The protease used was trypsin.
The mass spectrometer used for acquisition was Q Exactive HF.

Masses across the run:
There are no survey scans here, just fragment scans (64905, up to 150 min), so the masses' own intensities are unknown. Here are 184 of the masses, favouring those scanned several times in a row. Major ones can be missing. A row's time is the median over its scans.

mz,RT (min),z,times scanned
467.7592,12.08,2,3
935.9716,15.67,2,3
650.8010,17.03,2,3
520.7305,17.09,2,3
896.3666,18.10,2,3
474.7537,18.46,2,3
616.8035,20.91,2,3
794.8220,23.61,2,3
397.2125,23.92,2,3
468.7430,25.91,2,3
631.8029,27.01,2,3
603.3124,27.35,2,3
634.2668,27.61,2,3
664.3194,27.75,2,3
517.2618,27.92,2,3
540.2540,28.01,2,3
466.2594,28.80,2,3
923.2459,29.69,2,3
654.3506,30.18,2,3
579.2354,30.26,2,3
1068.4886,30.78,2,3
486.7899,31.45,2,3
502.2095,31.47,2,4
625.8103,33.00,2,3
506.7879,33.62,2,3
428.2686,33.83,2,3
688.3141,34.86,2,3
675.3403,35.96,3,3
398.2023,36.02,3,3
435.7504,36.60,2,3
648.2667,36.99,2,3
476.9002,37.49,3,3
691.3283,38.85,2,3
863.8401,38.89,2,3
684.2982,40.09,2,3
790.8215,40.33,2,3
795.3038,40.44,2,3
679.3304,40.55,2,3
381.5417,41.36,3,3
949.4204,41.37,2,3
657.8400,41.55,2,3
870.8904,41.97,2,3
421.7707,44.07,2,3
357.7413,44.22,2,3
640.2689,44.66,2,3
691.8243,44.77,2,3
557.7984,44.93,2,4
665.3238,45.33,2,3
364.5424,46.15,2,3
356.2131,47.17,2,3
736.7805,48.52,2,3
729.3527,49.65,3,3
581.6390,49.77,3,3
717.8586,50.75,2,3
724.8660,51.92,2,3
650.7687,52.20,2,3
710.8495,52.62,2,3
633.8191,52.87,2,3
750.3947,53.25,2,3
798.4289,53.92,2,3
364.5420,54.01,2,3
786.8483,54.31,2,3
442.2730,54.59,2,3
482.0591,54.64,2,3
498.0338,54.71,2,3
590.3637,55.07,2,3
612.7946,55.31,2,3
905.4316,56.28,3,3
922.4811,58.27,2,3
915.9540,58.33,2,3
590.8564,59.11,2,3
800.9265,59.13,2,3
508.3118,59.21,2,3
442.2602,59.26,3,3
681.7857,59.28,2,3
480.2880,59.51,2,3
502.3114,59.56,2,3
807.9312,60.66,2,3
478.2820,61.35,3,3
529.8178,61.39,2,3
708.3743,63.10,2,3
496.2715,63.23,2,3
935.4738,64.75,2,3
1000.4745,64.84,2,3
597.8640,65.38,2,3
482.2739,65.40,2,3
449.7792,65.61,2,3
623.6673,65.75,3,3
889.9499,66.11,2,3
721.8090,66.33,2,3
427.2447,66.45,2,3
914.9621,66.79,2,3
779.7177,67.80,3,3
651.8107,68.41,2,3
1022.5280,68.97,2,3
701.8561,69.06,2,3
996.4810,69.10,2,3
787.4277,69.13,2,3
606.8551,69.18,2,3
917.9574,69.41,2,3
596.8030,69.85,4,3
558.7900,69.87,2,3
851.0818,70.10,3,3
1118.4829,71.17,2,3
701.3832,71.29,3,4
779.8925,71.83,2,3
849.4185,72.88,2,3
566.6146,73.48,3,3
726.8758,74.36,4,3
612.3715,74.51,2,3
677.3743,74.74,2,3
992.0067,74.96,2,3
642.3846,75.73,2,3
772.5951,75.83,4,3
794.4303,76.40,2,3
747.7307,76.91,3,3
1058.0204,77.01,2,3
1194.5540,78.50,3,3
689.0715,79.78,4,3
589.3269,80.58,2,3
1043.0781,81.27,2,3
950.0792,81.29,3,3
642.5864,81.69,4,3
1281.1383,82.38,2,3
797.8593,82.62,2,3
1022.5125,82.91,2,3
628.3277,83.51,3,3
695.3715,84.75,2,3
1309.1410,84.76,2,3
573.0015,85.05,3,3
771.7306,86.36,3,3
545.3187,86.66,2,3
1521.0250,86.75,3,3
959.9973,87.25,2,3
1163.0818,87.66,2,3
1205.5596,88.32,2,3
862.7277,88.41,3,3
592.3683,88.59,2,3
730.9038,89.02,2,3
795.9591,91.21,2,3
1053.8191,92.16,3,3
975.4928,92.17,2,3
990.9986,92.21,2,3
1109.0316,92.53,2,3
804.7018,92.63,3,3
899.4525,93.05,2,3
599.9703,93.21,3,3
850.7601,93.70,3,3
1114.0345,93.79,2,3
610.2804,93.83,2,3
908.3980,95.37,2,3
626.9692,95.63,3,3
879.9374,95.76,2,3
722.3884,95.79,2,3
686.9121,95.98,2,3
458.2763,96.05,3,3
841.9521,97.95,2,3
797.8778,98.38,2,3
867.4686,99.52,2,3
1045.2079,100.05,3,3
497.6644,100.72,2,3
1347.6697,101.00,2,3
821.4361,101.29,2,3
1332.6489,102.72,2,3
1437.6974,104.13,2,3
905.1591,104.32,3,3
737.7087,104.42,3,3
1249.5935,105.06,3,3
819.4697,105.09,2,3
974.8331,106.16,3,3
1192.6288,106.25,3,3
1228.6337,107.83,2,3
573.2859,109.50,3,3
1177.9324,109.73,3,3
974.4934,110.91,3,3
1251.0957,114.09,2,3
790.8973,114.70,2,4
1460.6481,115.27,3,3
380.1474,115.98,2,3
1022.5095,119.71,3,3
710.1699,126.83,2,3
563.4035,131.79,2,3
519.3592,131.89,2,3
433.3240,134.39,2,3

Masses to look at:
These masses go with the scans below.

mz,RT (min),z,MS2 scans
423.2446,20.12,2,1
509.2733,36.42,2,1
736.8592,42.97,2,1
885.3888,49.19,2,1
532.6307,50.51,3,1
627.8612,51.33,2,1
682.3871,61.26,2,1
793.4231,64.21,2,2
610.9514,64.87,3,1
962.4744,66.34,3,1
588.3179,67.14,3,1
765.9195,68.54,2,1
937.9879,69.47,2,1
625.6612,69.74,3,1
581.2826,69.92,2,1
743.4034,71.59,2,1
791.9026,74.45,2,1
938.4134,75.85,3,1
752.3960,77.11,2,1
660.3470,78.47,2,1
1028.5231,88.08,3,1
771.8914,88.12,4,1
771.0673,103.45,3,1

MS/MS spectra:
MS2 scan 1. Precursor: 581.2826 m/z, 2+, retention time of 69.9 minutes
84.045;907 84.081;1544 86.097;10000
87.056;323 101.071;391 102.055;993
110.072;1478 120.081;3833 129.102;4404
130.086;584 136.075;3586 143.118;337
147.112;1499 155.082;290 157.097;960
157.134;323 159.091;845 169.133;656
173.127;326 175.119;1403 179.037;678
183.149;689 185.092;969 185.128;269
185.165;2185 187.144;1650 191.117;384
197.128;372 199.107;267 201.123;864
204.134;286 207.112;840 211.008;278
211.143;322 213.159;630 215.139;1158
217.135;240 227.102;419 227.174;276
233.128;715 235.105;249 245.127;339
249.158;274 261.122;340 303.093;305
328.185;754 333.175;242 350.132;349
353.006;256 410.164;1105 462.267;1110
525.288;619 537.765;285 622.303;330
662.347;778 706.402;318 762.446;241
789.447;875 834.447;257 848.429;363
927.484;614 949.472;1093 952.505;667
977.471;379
Likeliest peptide: SPEWWESLK, very strong, 98%
Fragment ions:
84.05	imm. E-H2O
84.08	imm. K-NH3
86.10	imm. L/I
102.06	imm. E
129.10	y1-H2O
130.09	y1-NH3
147.11	y1
157.10	a2
159.09	imm. W
185.09	b2
537.77	y8++
662.35	y5
848.43	y6
977.47	y7

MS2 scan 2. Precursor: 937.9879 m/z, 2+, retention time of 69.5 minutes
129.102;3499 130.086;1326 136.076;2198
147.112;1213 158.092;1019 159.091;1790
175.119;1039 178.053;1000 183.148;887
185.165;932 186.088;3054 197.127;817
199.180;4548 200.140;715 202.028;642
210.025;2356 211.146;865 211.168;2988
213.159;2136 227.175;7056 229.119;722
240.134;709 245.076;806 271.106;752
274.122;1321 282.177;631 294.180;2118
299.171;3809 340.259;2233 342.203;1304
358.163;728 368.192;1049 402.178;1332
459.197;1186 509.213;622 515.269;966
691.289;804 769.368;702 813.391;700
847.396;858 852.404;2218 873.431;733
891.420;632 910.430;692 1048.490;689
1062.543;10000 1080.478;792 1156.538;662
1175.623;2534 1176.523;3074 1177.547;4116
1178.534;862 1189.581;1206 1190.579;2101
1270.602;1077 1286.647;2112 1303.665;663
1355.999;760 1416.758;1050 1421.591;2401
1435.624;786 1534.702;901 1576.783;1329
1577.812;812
Likeliest peptide: NAIC[+57.0215]LQLPIGKEDEFK, very strong, 99%
Fragment ions:
129.10	y1-H2O
130.09	y1-NH3
147.11	y1
158.09	a2
186.09	b2
294.18	y2
299.17	b3
402.18	int. C[+57.0215]LQ
459.20	b4
852.40	y7
1062.54	y9
1175.62	y10
1286.65	y11-NH3
1303.67	y11
1416.76	y12
1576.78	y13

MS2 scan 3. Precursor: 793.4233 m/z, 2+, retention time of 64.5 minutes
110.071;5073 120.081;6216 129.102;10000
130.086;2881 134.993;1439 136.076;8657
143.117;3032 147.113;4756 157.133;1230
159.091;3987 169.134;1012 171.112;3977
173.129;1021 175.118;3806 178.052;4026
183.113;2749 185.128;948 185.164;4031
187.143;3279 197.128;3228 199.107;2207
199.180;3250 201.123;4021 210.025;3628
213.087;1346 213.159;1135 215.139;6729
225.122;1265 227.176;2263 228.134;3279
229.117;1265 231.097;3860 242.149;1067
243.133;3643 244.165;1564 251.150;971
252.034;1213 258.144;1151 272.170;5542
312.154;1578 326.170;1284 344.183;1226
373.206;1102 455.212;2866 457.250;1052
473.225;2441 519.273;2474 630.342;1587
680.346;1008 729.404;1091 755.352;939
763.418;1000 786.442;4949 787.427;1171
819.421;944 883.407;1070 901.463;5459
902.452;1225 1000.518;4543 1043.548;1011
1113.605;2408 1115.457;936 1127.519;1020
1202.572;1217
Likeliest peptide: EITEIVDGPISGEVK, very strong, 99%
Fragment ions:
129.10	y1-H2O
130.09	y1-NH3
147.11	y1
215.14	a2
225.12	b2-H2O
243.13	b2
258.14	int. ISG
326.17	b3-H2O
344.18	b3
455.21	b4-H2O
473.23	b4
519.27	y5
729.40	y7
786.44	y8
901.46	y9
1000.52	y10
1113.61	y11

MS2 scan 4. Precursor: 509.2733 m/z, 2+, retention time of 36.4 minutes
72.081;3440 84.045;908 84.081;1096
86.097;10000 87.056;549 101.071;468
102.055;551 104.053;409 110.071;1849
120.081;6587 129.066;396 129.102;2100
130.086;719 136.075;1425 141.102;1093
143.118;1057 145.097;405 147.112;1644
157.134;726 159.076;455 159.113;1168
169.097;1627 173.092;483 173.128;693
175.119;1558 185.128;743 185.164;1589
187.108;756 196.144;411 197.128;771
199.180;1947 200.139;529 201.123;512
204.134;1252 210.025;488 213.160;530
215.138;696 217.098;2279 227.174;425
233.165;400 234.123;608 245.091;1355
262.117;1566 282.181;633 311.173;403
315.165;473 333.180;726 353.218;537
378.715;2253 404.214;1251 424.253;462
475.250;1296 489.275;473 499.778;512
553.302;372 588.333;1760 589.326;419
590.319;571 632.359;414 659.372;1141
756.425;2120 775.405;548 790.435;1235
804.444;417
Likeliest peptide: FNPALAAEGK, very strong, 99%
Fragment ions:
84.05	imm. E-H2O
84.08	imm. K-NH3
86.10	imm. L/I
87.06	imm. N
102.06	imm. E
120.08	imm. F
129.10	y1-H2O
130.09	y1-NH3
141.10	int. PA-CO
147.11	y1
157.13	int. AL-CO
169.10	int. PA
185.13	int. AL
187.11	y2-NH3
204.13	y2
234.12	a2
245.09	b2-NH3
262.12	b2
282.18	int. PAL
315.17	y3-H2O
333.18	y3
353.22	int. PALA
378.72	y8++
404.21	y4
424.25	int. PALAA
475.25	y5
588.33	y6
659.37	y7
756.43	y8

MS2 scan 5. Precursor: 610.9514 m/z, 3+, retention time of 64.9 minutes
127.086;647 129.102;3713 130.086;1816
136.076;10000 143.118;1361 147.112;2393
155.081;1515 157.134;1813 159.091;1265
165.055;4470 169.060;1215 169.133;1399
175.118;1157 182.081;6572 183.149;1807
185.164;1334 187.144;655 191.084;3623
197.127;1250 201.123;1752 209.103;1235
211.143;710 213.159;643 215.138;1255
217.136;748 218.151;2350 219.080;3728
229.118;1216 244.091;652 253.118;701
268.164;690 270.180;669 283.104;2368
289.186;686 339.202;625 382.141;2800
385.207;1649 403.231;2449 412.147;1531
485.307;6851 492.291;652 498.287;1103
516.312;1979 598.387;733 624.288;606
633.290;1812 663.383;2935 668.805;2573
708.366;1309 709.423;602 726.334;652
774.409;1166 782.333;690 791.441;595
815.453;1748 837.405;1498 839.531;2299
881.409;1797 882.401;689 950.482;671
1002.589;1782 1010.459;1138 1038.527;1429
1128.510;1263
Likeliest peptide: LVAHTGMDAMTHAIEAY, moderate, 75% or none of these, very weak, 25%
Fragment ions:
136.08	imm. Y
182.08	y1
185.16	a2
213.16	b2
253.12	y2
385.21	int. AIEA
624.29	b12-H2O++
633.29	b12++
668.81	b13++
1128.51	b11

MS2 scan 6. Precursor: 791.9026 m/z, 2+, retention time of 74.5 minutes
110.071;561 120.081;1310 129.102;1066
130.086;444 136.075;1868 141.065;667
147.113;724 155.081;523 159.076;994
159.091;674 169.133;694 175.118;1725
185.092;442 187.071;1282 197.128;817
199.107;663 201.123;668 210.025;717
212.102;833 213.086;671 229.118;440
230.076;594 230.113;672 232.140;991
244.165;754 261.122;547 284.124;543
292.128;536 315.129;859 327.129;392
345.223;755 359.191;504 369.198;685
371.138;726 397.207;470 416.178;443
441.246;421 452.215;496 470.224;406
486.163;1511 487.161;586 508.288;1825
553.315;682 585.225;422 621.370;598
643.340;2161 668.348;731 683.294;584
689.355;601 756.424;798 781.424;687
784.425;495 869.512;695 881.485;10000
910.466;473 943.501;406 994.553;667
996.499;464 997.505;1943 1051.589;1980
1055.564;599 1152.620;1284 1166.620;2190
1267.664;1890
Likeliest peptide: GEQTN[+0.9840]GIPYIYLGR picked at isotope +1, strong, 90%
Fragment ions:
136.08	imm. Y
159.08	a2
175.12	y1
187.07	b2
212.10	int. QT-H2O
230.11	int. QT
232.14	y2
261.12	int. PY
315.13	b3
345.22	y3
416.18	b4
441.25	y7++
508.29	y4
621.37	y5
683.29	b7-H2O
689.36	y12-H2O++
784.43	y6
881.49	y7
1051.59	y9
1166.62	y10
1267.66	y11

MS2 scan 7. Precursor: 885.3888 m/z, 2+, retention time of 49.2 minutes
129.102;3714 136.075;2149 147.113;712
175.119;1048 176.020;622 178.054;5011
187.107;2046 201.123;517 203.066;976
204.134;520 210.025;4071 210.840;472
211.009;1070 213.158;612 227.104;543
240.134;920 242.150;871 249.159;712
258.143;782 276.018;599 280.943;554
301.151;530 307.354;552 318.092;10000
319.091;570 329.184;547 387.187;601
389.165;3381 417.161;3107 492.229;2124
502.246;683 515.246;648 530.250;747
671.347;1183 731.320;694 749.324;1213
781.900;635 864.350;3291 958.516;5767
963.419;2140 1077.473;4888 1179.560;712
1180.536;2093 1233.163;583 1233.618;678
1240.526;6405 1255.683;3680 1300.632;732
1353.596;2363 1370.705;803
Likeliest peptide: SDDVLYNVDQESEEK, very strong, 99%
Fragment ions:
129.10	y1-H2O
136.08	imm. Y
147.11	y1
203.07	b2
213.16	int. VL
258.14	y2-H2O
318.09	b3
387.19	y3-H2O
389.17	a4
417.16	b4
492.23	y4
502.25	a5
530.25	b5
731.32	y6-H2O
749.32	y6
864.35	y7
963.42	y8
1077.47	y9
1240.53	y10
1353.60	y11

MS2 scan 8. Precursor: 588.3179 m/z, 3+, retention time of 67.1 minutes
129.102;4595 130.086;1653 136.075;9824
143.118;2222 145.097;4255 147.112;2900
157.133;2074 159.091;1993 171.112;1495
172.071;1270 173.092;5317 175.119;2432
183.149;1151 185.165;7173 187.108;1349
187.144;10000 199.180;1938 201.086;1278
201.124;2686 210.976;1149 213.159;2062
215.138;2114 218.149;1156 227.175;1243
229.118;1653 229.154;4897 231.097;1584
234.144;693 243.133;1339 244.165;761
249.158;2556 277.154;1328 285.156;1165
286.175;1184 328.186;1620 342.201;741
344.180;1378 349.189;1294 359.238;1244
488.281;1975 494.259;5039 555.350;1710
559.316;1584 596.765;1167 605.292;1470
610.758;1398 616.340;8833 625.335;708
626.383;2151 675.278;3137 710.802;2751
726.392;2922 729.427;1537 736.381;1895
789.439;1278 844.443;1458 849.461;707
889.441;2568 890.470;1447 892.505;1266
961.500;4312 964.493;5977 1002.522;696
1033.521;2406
Likeliest peptide: KAELIAYEDLGAEALR picked at isotope +1, very strong, 99%
Fragment ions:
136.08	imm. Y
175.12	y1
359.24	y3
488.28	y4
555.35	b5
559.32	y5
616.34	y6
626.38	b6
729.43	y7
789.44	b7
844.44	y8
1033.52	b9

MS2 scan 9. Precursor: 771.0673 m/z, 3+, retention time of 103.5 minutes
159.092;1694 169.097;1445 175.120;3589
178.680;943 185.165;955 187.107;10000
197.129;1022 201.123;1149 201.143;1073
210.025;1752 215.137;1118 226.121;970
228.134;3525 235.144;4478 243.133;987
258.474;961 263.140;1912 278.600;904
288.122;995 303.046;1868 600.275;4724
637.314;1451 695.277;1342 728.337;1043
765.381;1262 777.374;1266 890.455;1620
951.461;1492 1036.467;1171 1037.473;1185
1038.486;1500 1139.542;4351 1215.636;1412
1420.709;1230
Likeliest peptide: YVITDALNPAITSSVQWFER picked at isotope +1, strong, 90%
Fragment ions:
159.09	imm. W
175.12	y1
226.12	y3++
235.14	a2
263.14	b2
637.31	y4
765.38	y5
890.46	b8
951.46	y7
1038.49	y8
1139.54	y9
1420.71	y12

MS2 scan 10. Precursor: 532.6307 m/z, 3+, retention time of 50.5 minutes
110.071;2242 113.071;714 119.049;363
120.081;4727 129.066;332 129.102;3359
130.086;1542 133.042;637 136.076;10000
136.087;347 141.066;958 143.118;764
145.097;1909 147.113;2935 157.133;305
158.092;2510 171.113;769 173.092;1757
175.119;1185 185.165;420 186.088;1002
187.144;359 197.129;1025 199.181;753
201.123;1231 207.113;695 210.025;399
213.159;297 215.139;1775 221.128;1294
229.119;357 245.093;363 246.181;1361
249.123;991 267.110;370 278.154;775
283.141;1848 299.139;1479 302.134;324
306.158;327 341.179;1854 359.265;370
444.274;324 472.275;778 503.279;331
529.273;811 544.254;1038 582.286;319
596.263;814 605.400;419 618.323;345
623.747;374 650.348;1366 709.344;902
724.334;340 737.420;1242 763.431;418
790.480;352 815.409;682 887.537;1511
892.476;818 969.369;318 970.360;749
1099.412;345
Likeliest peptide: VAQHC[+57.0215]LPGQFVIVK, very strong, 99%
Fragment ions:
110.07	imm. H
120.08	imm. F
129.10	y1-H2O
130.09	y1-NH3
133.04	imm. C(cam)
143.12	a2
147.11	y1
171.11	b2
246.18	y2
283.14	int. PGQ
359.27	y3
444.27	y8++
529.27	int. PGQFV
596.26	b5
605.40	y5
709.34	b6
790.48	y7
887.54	y8

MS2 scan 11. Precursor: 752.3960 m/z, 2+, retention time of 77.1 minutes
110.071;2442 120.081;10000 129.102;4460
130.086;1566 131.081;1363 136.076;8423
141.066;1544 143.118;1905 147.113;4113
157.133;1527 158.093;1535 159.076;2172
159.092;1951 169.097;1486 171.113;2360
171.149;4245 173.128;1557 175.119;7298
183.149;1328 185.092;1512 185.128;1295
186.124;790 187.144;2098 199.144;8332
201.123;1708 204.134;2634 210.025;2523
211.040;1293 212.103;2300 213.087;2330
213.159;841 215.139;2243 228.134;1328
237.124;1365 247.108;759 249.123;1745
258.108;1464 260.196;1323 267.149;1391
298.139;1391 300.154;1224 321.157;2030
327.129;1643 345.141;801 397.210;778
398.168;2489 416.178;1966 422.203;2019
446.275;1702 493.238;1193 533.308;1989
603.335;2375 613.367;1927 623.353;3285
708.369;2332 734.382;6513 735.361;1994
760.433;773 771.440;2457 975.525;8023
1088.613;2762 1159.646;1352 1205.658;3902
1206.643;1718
Likeliest peptide: GTADAISQNLSWLK, very strong, 99%
Fragment ions:
129.10	y1-H2O
130.09	y1-NH3
131.08	a2
141.07	b2-H2O
147.11	y1
159.08	b2
159.09	imm. W
212.10	b3-H2O
258.11	int. ADA
260.20	y2
300.15	int. DAI
327.13	b4-H2O
345.14	b4
398.17	b5-H2O
416.18	b5
446.28	y3
533.31	y4
760.43	y6
975.53	y8
1088.61	y9
1159.65	y10

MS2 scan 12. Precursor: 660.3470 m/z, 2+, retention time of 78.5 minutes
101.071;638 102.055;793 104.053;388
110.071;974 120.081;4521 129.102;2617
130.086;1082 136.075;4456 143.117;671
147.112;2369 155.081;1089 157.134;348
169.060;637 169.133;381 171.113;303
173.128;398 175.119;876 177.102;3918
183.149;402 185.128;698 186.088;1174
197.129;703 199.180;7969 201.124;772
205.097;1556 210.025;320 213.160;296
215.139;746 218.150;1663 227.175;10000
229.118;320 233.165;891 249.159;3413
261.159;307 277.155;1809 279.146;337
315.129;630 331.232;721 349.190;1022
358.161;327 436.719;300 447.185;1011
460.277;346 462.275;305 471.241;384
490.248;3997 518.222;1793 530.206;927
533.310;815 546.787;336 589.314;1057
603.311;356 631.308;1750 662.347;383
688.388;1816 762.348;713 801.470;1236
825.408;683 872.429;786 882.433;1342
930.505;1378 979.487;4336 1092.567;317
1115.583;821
Likeliest peptide: GFGQEIVEELAK, very strong, 99%
Fragment ions:
101.07	imm. Q
102.06	imm. E
120.08	imm. F
129.10	y1-H2O
130.09	y1-NH3
147.11	y1
177.10	a2
201.12	y2-NH3
205.10	b2
218.15	y2
315.13	int. GQE
331.23	y3
358.16	int. VEE
460.28	y4
471.24	int. EIVE
589.31	y5
688.39	y6
801.47	y7
930.51	y8
1115.58	y10

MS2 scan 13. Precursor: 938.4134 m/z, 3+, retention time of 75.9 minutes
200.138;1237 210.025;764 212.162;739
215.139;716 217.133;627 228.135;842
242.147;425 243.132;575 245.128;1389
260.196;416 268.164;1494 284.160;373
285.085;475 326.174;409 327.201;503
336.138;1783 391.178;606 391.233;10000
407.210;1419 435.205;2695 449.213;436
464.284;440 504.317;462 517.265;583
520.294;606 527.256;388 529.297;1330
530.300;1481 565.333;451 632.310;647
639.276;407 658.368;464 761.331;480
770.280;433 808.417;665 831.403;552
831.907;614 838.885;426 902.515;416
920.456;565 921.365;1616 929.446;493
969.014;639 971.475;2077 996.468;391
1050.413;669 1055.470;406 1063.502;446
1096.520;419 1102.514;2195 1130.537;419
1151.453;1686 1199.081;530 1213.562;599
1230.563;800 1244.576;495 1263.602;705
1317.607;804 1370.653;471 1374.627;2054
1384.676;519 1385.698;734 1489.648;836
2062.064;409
Likeliest peptide: NLVSMLPANNEDEAYTEC[+57.0215]EDDLNR picked at isotope +1, moderate, 80% or none of these, very weak, 20%
Fragment ions:
200.14	a2
228.14	b2
327.20	b3
517.27	y4
527.26	b5-H2O
632.31	y5
658.37	b6
761.33	y6
921.37	y7
1050.41	y8
1151.45	y9

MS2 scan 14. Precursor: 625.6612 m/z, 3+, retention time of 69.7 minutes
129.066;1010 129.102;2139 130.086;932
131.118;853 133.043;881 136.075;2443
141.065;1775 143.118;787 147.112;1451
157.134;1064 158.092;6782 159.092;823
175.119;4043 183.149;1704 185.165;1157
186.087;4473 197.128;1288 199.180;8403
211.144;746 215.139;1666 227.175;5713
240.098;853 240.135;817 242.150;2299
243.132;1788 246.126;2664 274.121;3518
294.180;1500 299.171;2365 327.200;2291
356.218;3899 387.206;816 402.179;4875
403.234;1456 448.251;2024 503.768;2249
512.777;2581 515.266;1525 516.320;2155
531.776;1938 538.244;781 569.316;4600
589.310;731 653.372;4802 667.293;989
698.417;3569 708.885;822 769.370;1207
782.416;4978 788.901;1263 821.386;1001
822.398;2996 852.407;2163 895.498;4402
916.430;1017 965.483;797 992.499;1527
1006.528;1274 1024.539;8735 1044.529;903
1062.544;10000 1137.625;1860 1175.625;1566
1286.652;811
Same neutral mass as scan 2, in a different charge state and at about the same time. Shared peaks include that scan's b2, b3, y1, y2, y7, y9 and y10.
Likeliest peptide: NAIC[+57.0215]LQLPIGKEDEFK, very strong, 99%
Fragment ions:
129.10	y1-H2O
130.09	y1-NH3
133.04	imm. C(cam)
147.11	y1
158.09	a2
186.09	b2
294.18	y2
299.17	b3
387.21	int. IC[+57.0215]L
402.18	int. C[+57.0215]LQ
515.27	int. IC[+57.0215]LQ
531.78	y9++
538.24	y4
667.29	y5
708.89	y12++
788.90	y13++
852.41	y7
965.48	y8
1006.53	b9-NH3
1044.53	y9-H2O
1062.54	y9
1175.63	y10
1286.65	y11-NH3
Probable second peptide in the scan: ILEIEHLLDR, 2+, precursor 625.86. Ions: y1 175.12, b2 227.18, b3 356.22, y5 653.37, y6 782.42, y7 895.50, y8 1024.54, y9 1137.63

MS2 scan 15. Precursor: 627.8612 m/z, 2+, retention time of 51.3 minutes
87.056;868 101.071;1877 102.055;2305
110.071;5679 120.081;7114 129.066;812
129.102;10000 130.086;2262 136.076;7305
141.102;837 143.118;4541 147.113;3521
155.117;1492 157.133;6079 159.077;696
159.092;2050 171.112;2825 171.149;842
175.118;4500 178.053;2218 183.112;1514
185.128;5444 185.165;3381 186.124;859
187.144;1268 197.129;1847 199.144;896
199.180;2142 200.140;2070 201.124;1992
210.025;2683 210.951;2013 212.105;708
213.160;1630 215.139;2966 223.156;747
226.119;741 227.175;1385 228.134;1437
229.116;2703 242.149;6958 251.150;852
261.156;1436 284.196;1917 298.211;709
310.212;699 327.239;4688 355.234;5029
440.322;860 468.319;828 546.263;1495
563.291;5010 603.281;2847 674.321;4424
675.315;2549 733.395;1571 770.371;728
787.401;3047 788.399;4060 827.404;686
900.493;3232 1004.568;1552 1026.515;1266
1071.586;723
Likeliest peptide: ALGIILAGGNNNK, very strong, 99%
Fragment ions:
87.06	imm. N
129.10	y1-H2O
130.09	y1-NH3
147.11	y1
157.13	a2
185.13	b2
242.15	b3
261.16	y2
284.20	int. LGI
298.21	int. ILA
327.24	a4
355.23	b4
440.32	a5
468.32	b5
546.26	y5
603.28	y6
674.32	y7
770.37	y8-NH3
787.40	y8
900.49	y9

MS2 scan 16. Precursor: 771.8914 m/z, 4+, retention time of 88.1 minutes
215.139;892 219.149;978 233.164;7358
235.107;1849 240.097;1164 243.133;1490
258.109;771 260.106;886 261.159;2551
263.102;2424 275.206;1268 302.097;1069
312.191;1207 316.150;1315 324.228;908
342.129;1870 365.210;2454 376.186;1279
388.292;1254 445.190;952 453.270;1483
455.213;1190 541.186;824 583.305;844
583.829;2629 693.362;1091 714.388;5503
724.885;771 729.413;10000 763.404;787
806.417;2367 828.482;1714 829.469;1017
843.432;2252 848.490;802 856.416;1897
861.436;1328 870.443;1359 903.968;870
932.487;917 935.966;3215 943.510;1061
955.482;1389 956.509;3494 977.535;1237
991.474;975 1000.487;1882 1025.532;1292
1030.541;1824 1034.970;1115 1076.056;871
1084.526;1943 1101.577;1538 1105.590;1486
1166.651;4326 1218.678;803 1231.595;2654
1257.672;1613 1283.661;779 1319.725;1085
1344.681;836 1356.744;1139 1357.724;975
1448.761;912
Likeliest peptide: FIEQGEDLTWAAEHVVGVASDVPEDIKK picked at isotope +2, strong, 90%
Fragment ions:
233.16	a2
261.16	b2
275.21	y2
302.10	int. GED
342.13	int. PED
365.21	y6++
388.29	y3
455.21	int. PEDI
583.31	int. PEDIK
729.41	y6
828.48	y7
932.49	y18++
943.51	y8
1025.53	y19++
1030.54	y9
1076.06	y20++
1101.58	y10
1257.67	y12
1356.74	y13

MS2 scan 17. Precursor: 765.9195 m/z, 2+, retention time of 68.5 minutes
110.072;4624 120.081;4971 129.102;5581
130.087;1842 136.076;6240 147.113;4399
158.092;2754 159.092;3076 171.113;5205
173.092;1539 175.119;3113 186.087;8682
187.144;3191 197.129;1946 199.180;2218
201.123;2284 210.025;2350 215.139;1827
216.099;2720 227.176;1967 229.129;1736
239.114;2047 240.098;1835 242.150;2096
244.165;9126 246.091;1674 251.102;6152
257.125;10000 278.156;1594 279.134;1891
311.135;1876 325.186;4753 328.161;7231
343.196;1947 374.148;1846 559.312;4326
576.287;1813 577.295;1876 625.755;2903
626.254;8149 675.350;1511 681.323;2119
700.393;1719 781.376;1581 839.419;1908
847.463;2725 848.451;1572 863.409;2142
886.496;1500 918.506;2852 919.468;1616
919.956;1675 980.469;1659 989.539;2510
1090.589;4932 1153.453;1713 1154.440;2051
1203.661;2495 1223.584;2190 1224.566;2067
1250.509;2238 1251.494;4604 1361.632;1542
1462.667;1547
Likeliest peptide: NAAALTAAFANATVPK, very strong, 99%
Fragment ions:
120.08	imm. F
129.10	y1-H2O
130.09	y1-NH3
147.11	y1
158.09	a2
186.09	b2
229.13	a3
239.11	b3-H2O
240.10	b3-NH3
244.17	y2
257.13	b3
311.14	b4-NH3
328.16	b4
700.39	y7
847.46	y8
918.51	y9
989.54	y10
1090.59	y11
1203.66	y12

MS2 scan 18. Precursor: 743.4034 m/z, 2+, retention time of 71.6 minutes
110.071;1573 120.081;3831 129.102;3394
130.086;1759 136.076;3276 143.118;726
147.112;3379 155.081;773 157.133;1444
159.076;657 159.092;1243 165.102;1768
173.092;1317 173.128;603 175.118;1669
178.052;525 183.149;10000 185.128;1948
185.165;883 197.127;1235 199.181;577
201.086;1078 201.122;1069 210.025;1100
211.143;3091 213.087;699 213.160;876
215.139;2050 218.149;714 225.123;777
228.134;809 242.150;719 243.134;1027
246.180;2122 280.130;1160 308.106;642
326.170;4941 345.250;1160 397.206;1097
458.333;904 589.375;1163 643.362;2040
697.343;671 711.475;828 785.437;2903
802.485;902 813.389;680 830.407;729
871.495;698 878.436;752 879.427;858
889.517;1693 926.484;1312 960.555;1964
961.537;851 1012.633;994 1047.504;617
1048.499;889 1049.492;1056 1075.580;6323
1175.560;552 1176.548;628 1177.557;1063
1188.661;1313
Likeliest peptide: EAPIDASNVMLVVK, very strong, 99%
Fragment ions:
129.10	y1-H2O
130.09	y1-NH3
147.11	y1
173.09	a2
201.09	b2
246.18	y2
280.13	b3-H2O
326.17	int. PID
345.25	y3
397.21	int. APID
458.33	y4
589.38	y5
643.36	y12++
802.49	y7
879.43	b9-H2O
889.52	y8
960.56	y9
1075.58	y10
1188.66	y11

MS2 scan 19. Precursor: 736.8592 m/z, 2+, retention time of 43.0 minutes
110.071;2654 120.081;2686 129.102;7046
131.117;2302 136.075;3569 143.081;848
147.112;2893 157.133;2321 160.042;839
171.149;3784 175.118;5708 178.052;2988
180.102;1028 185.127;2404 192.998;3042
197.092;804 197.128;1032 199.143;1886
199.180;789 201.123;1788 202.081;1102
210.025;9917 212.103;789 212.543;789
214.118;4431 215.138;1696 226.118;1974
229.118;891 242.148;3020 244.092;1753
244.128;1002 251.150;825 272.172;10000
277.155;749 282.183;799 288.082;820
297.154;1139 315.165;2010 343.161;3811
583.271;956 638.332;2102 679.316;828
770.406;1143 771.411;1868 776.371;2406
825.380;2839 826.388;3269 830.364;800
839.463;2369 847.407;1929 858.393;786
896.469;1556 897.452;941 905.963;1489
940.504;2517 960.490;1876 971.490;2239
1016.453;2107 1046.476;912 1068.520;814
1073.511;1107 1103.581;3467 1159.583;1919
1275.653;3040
Likeliest peptide: VNEISVDVDNDPR picked at isotope +1, very strong, 99%
Fragment ions:
175.12	y1
197.09	b2-NH3
214.12	b2
272.17	y2
315.17	a3
343.16	b3
830.36	y7
1016.45	y9

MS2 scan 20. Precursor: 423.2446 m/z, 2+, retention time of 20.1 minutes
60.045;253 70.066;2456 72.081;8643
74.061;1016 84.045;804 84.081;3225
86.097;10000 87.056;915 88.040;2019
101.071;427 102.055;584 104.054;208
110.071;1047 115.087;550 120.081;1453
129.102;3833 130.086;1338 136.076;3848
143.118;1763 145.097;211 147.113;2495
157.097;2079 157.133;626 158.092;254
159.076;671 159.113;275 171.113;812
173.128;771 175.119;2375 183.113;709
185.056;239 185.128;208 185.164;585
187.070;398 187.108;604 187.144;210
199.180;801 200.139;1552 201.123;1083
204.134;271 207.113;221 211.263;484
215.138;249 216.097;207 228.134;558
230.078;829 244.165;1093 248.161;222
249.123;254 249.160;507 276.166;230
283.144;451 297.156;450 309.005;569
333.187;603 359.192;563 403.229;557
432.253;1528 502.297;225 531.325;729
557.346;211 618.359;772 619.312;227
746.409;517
Likeliest peptide: VGASVVSAR, very strong, 99%
Fragment ions:
60.05	imm. S
72.08	imm. V
129.10	a2
157.10	b2
158.09	y1-NH3
175.12	y1
200.14	a3
216.10	int. GAS
228.13	b3
297.16	b4-H2O
333.19	y3
432.25	y4
531.33	y5
618.36	y6
746.41	y8

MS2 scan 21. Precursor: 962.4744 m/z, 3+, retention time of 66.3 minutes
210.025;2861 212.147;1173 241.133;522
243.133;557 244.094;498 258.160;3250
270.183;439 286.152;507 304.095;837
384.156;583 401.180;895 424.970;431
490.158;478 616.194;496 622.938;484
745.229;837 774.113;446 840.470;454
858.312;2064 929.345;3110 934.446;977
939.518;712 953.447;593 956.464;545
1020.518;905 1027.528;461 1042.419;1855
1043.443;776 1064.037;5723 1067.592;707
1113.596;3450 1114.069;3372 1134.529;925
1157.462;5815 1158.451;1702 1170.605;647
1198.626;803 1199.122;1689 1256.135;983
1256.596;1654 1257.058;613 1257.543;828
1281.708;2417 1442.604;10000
Likeliest peptide: MGDADGLVSGAC[+57.0215]HSTANTLRPC[+57.0215]LQILK, strong, 90%
Fragment ions:
304.10	b3
490.16	b5
956.46	p-H2O+++
1020.52	y18++
1064.04	y19++
1198.63	y22++
1199.12	y22++ isotope
1256.14	y23++
1257.06	b24++

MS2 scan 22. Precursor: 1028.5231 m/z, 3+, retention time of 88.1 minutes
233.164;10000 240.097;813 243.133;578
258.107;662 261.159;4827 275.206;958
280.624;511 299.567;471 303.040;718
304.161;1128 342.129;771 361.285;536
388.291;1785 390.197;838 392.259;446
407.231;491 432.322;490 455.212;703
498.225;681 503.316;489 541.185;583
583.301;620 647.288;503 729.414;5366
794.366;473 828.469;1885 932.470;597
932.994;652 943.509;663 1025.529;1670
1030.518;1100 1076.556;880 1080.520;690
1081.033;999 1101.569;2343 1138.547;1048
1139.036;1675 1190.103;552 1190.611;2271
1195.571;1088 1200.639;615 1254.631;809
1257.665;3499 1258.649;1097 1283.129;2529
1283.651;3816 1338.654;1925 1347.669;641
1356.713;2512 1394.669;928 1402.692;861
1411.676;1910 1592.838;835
Likeliest peptide: FIEQGEDLTWAAEHVVGVASDVPEDIKK picked at isotope +1, very strong, 98%
Fragment ions:
233.16	a2
240.10	int. EQ-H2O
243.13	int. IE
258.11	int. EQ
261.16	b2
275.21	y2
342.13	int. PED
388.29	y3
390.20	b3
455.21	int. PEDI
503.32	y4
583.30	int. PEDIK
729.41	y6
828.47	y7
932.47	y18++
943.51	y8
1025.53	y19++
1030.52	y9
1101.57	y10
1190.10	y22++
1190.61	y22++ isotope
1200.64	y11
1254.63	y23++
1257.67	y12
1283.13	y24++
1338.65	y25-NH3++
1356.71	y13
1402.69	y26-H2O++
1411.68	y26++
1592.84	y15

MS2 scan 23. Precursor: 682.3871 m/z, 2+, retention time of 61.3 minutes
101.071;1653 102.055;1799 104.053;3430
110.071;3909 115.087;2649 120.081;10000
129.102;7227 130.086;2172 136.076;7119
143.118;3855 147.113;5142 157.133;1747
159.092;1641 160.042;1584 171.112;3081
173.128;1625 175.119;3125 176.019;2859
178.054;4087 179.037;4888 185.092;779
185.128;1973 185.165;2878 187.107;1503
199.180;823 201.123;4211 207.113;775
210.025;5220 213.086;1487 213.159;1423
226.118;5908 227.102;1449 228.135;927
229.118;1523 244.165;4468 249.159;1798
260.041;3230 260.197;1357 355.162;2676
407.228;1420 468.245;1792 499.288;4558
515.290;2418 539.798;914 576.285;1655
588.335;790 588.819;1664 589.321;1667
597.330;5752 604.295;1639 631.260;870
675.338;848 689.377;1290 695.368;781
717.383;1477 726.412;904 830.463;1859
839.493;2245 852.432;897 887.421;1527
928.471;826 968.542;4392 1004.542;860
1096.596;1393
Likeliest peptide: GLPQELNLPSAPK, strong, 90%
Fragment ions:
101.07	imm. Q
102.06	imm. E
129.10	y1-H2O
130.09	y1-NH3
143.12	a2
147.11	y1
171.11	b2
244.17	y2
355.16	int. PQE
468.25	int. LPQE
499.29	y5
539.80	y10-H2O++
588.82	y11-NH3++
589.32	y11-NH3++ isotope
597.33	y11++
695.37	int. PQELNL
726.41	y7
839.49	y8
968.54	y9
1096.60	y10

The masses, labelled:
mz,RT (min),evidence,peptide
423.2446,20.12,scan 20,VGASVVSAR
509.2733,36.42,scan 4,FNPALAAEGK
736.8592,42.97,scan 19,VNEISVDVDNDPR picked at isotope +1
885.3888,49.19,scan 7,SDDVLYNVDQESEEK
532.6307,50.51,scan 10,VAQHC[+57.0215]LPGQFVIVK
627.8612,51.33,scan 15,ALGIILAGGNNNK
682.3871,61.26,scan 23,GLPQELNLPSAPK
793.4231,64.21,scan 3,EITEIVDGPISGEVK
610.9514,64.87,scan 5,LVAHTGMDAMTHAIEAY (uncertain)
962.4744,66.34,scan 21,MGDADGLVSGAC[+57.0215]HSTANTLRPC[+57.0215]LQILK
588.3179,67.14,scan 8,KAELIAYEDLGAEALR picked at isotope +1
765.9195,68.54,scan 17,NAAALTAAFANATVPK
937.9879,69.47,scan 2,NAIC[+57.0215]LQLPIGKEDEFK
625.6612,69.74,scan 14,NAIC[+57.0215]LQLPIGKEDEFK
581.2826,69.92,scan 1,SPEWWESLK
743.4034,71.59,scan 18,EAPIDASNVMLVVK
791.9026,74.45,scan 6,GEQTN[+0.9840]GIPYIYLGR picked at isotope +1
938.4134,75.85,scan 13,NLVSMLPANNEDEAYTEC[+57.0215]EDDLNR picked at isotope +1 (uncertain)
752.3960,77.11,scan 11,GTADAISQNLSWLK
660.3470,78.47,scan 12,GFGQEIVEELAK
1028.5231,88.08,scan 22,FIEQGEDLTWAAEHVVGVASDVPEDIKK picked at isotope +1
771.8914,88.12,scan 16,FIEQGEDLTWAAEHVVGVASDVPEDIKK picked at isotope +2
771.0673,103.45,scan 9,YVITDALNPAITSSVQWFER picked at isotope +1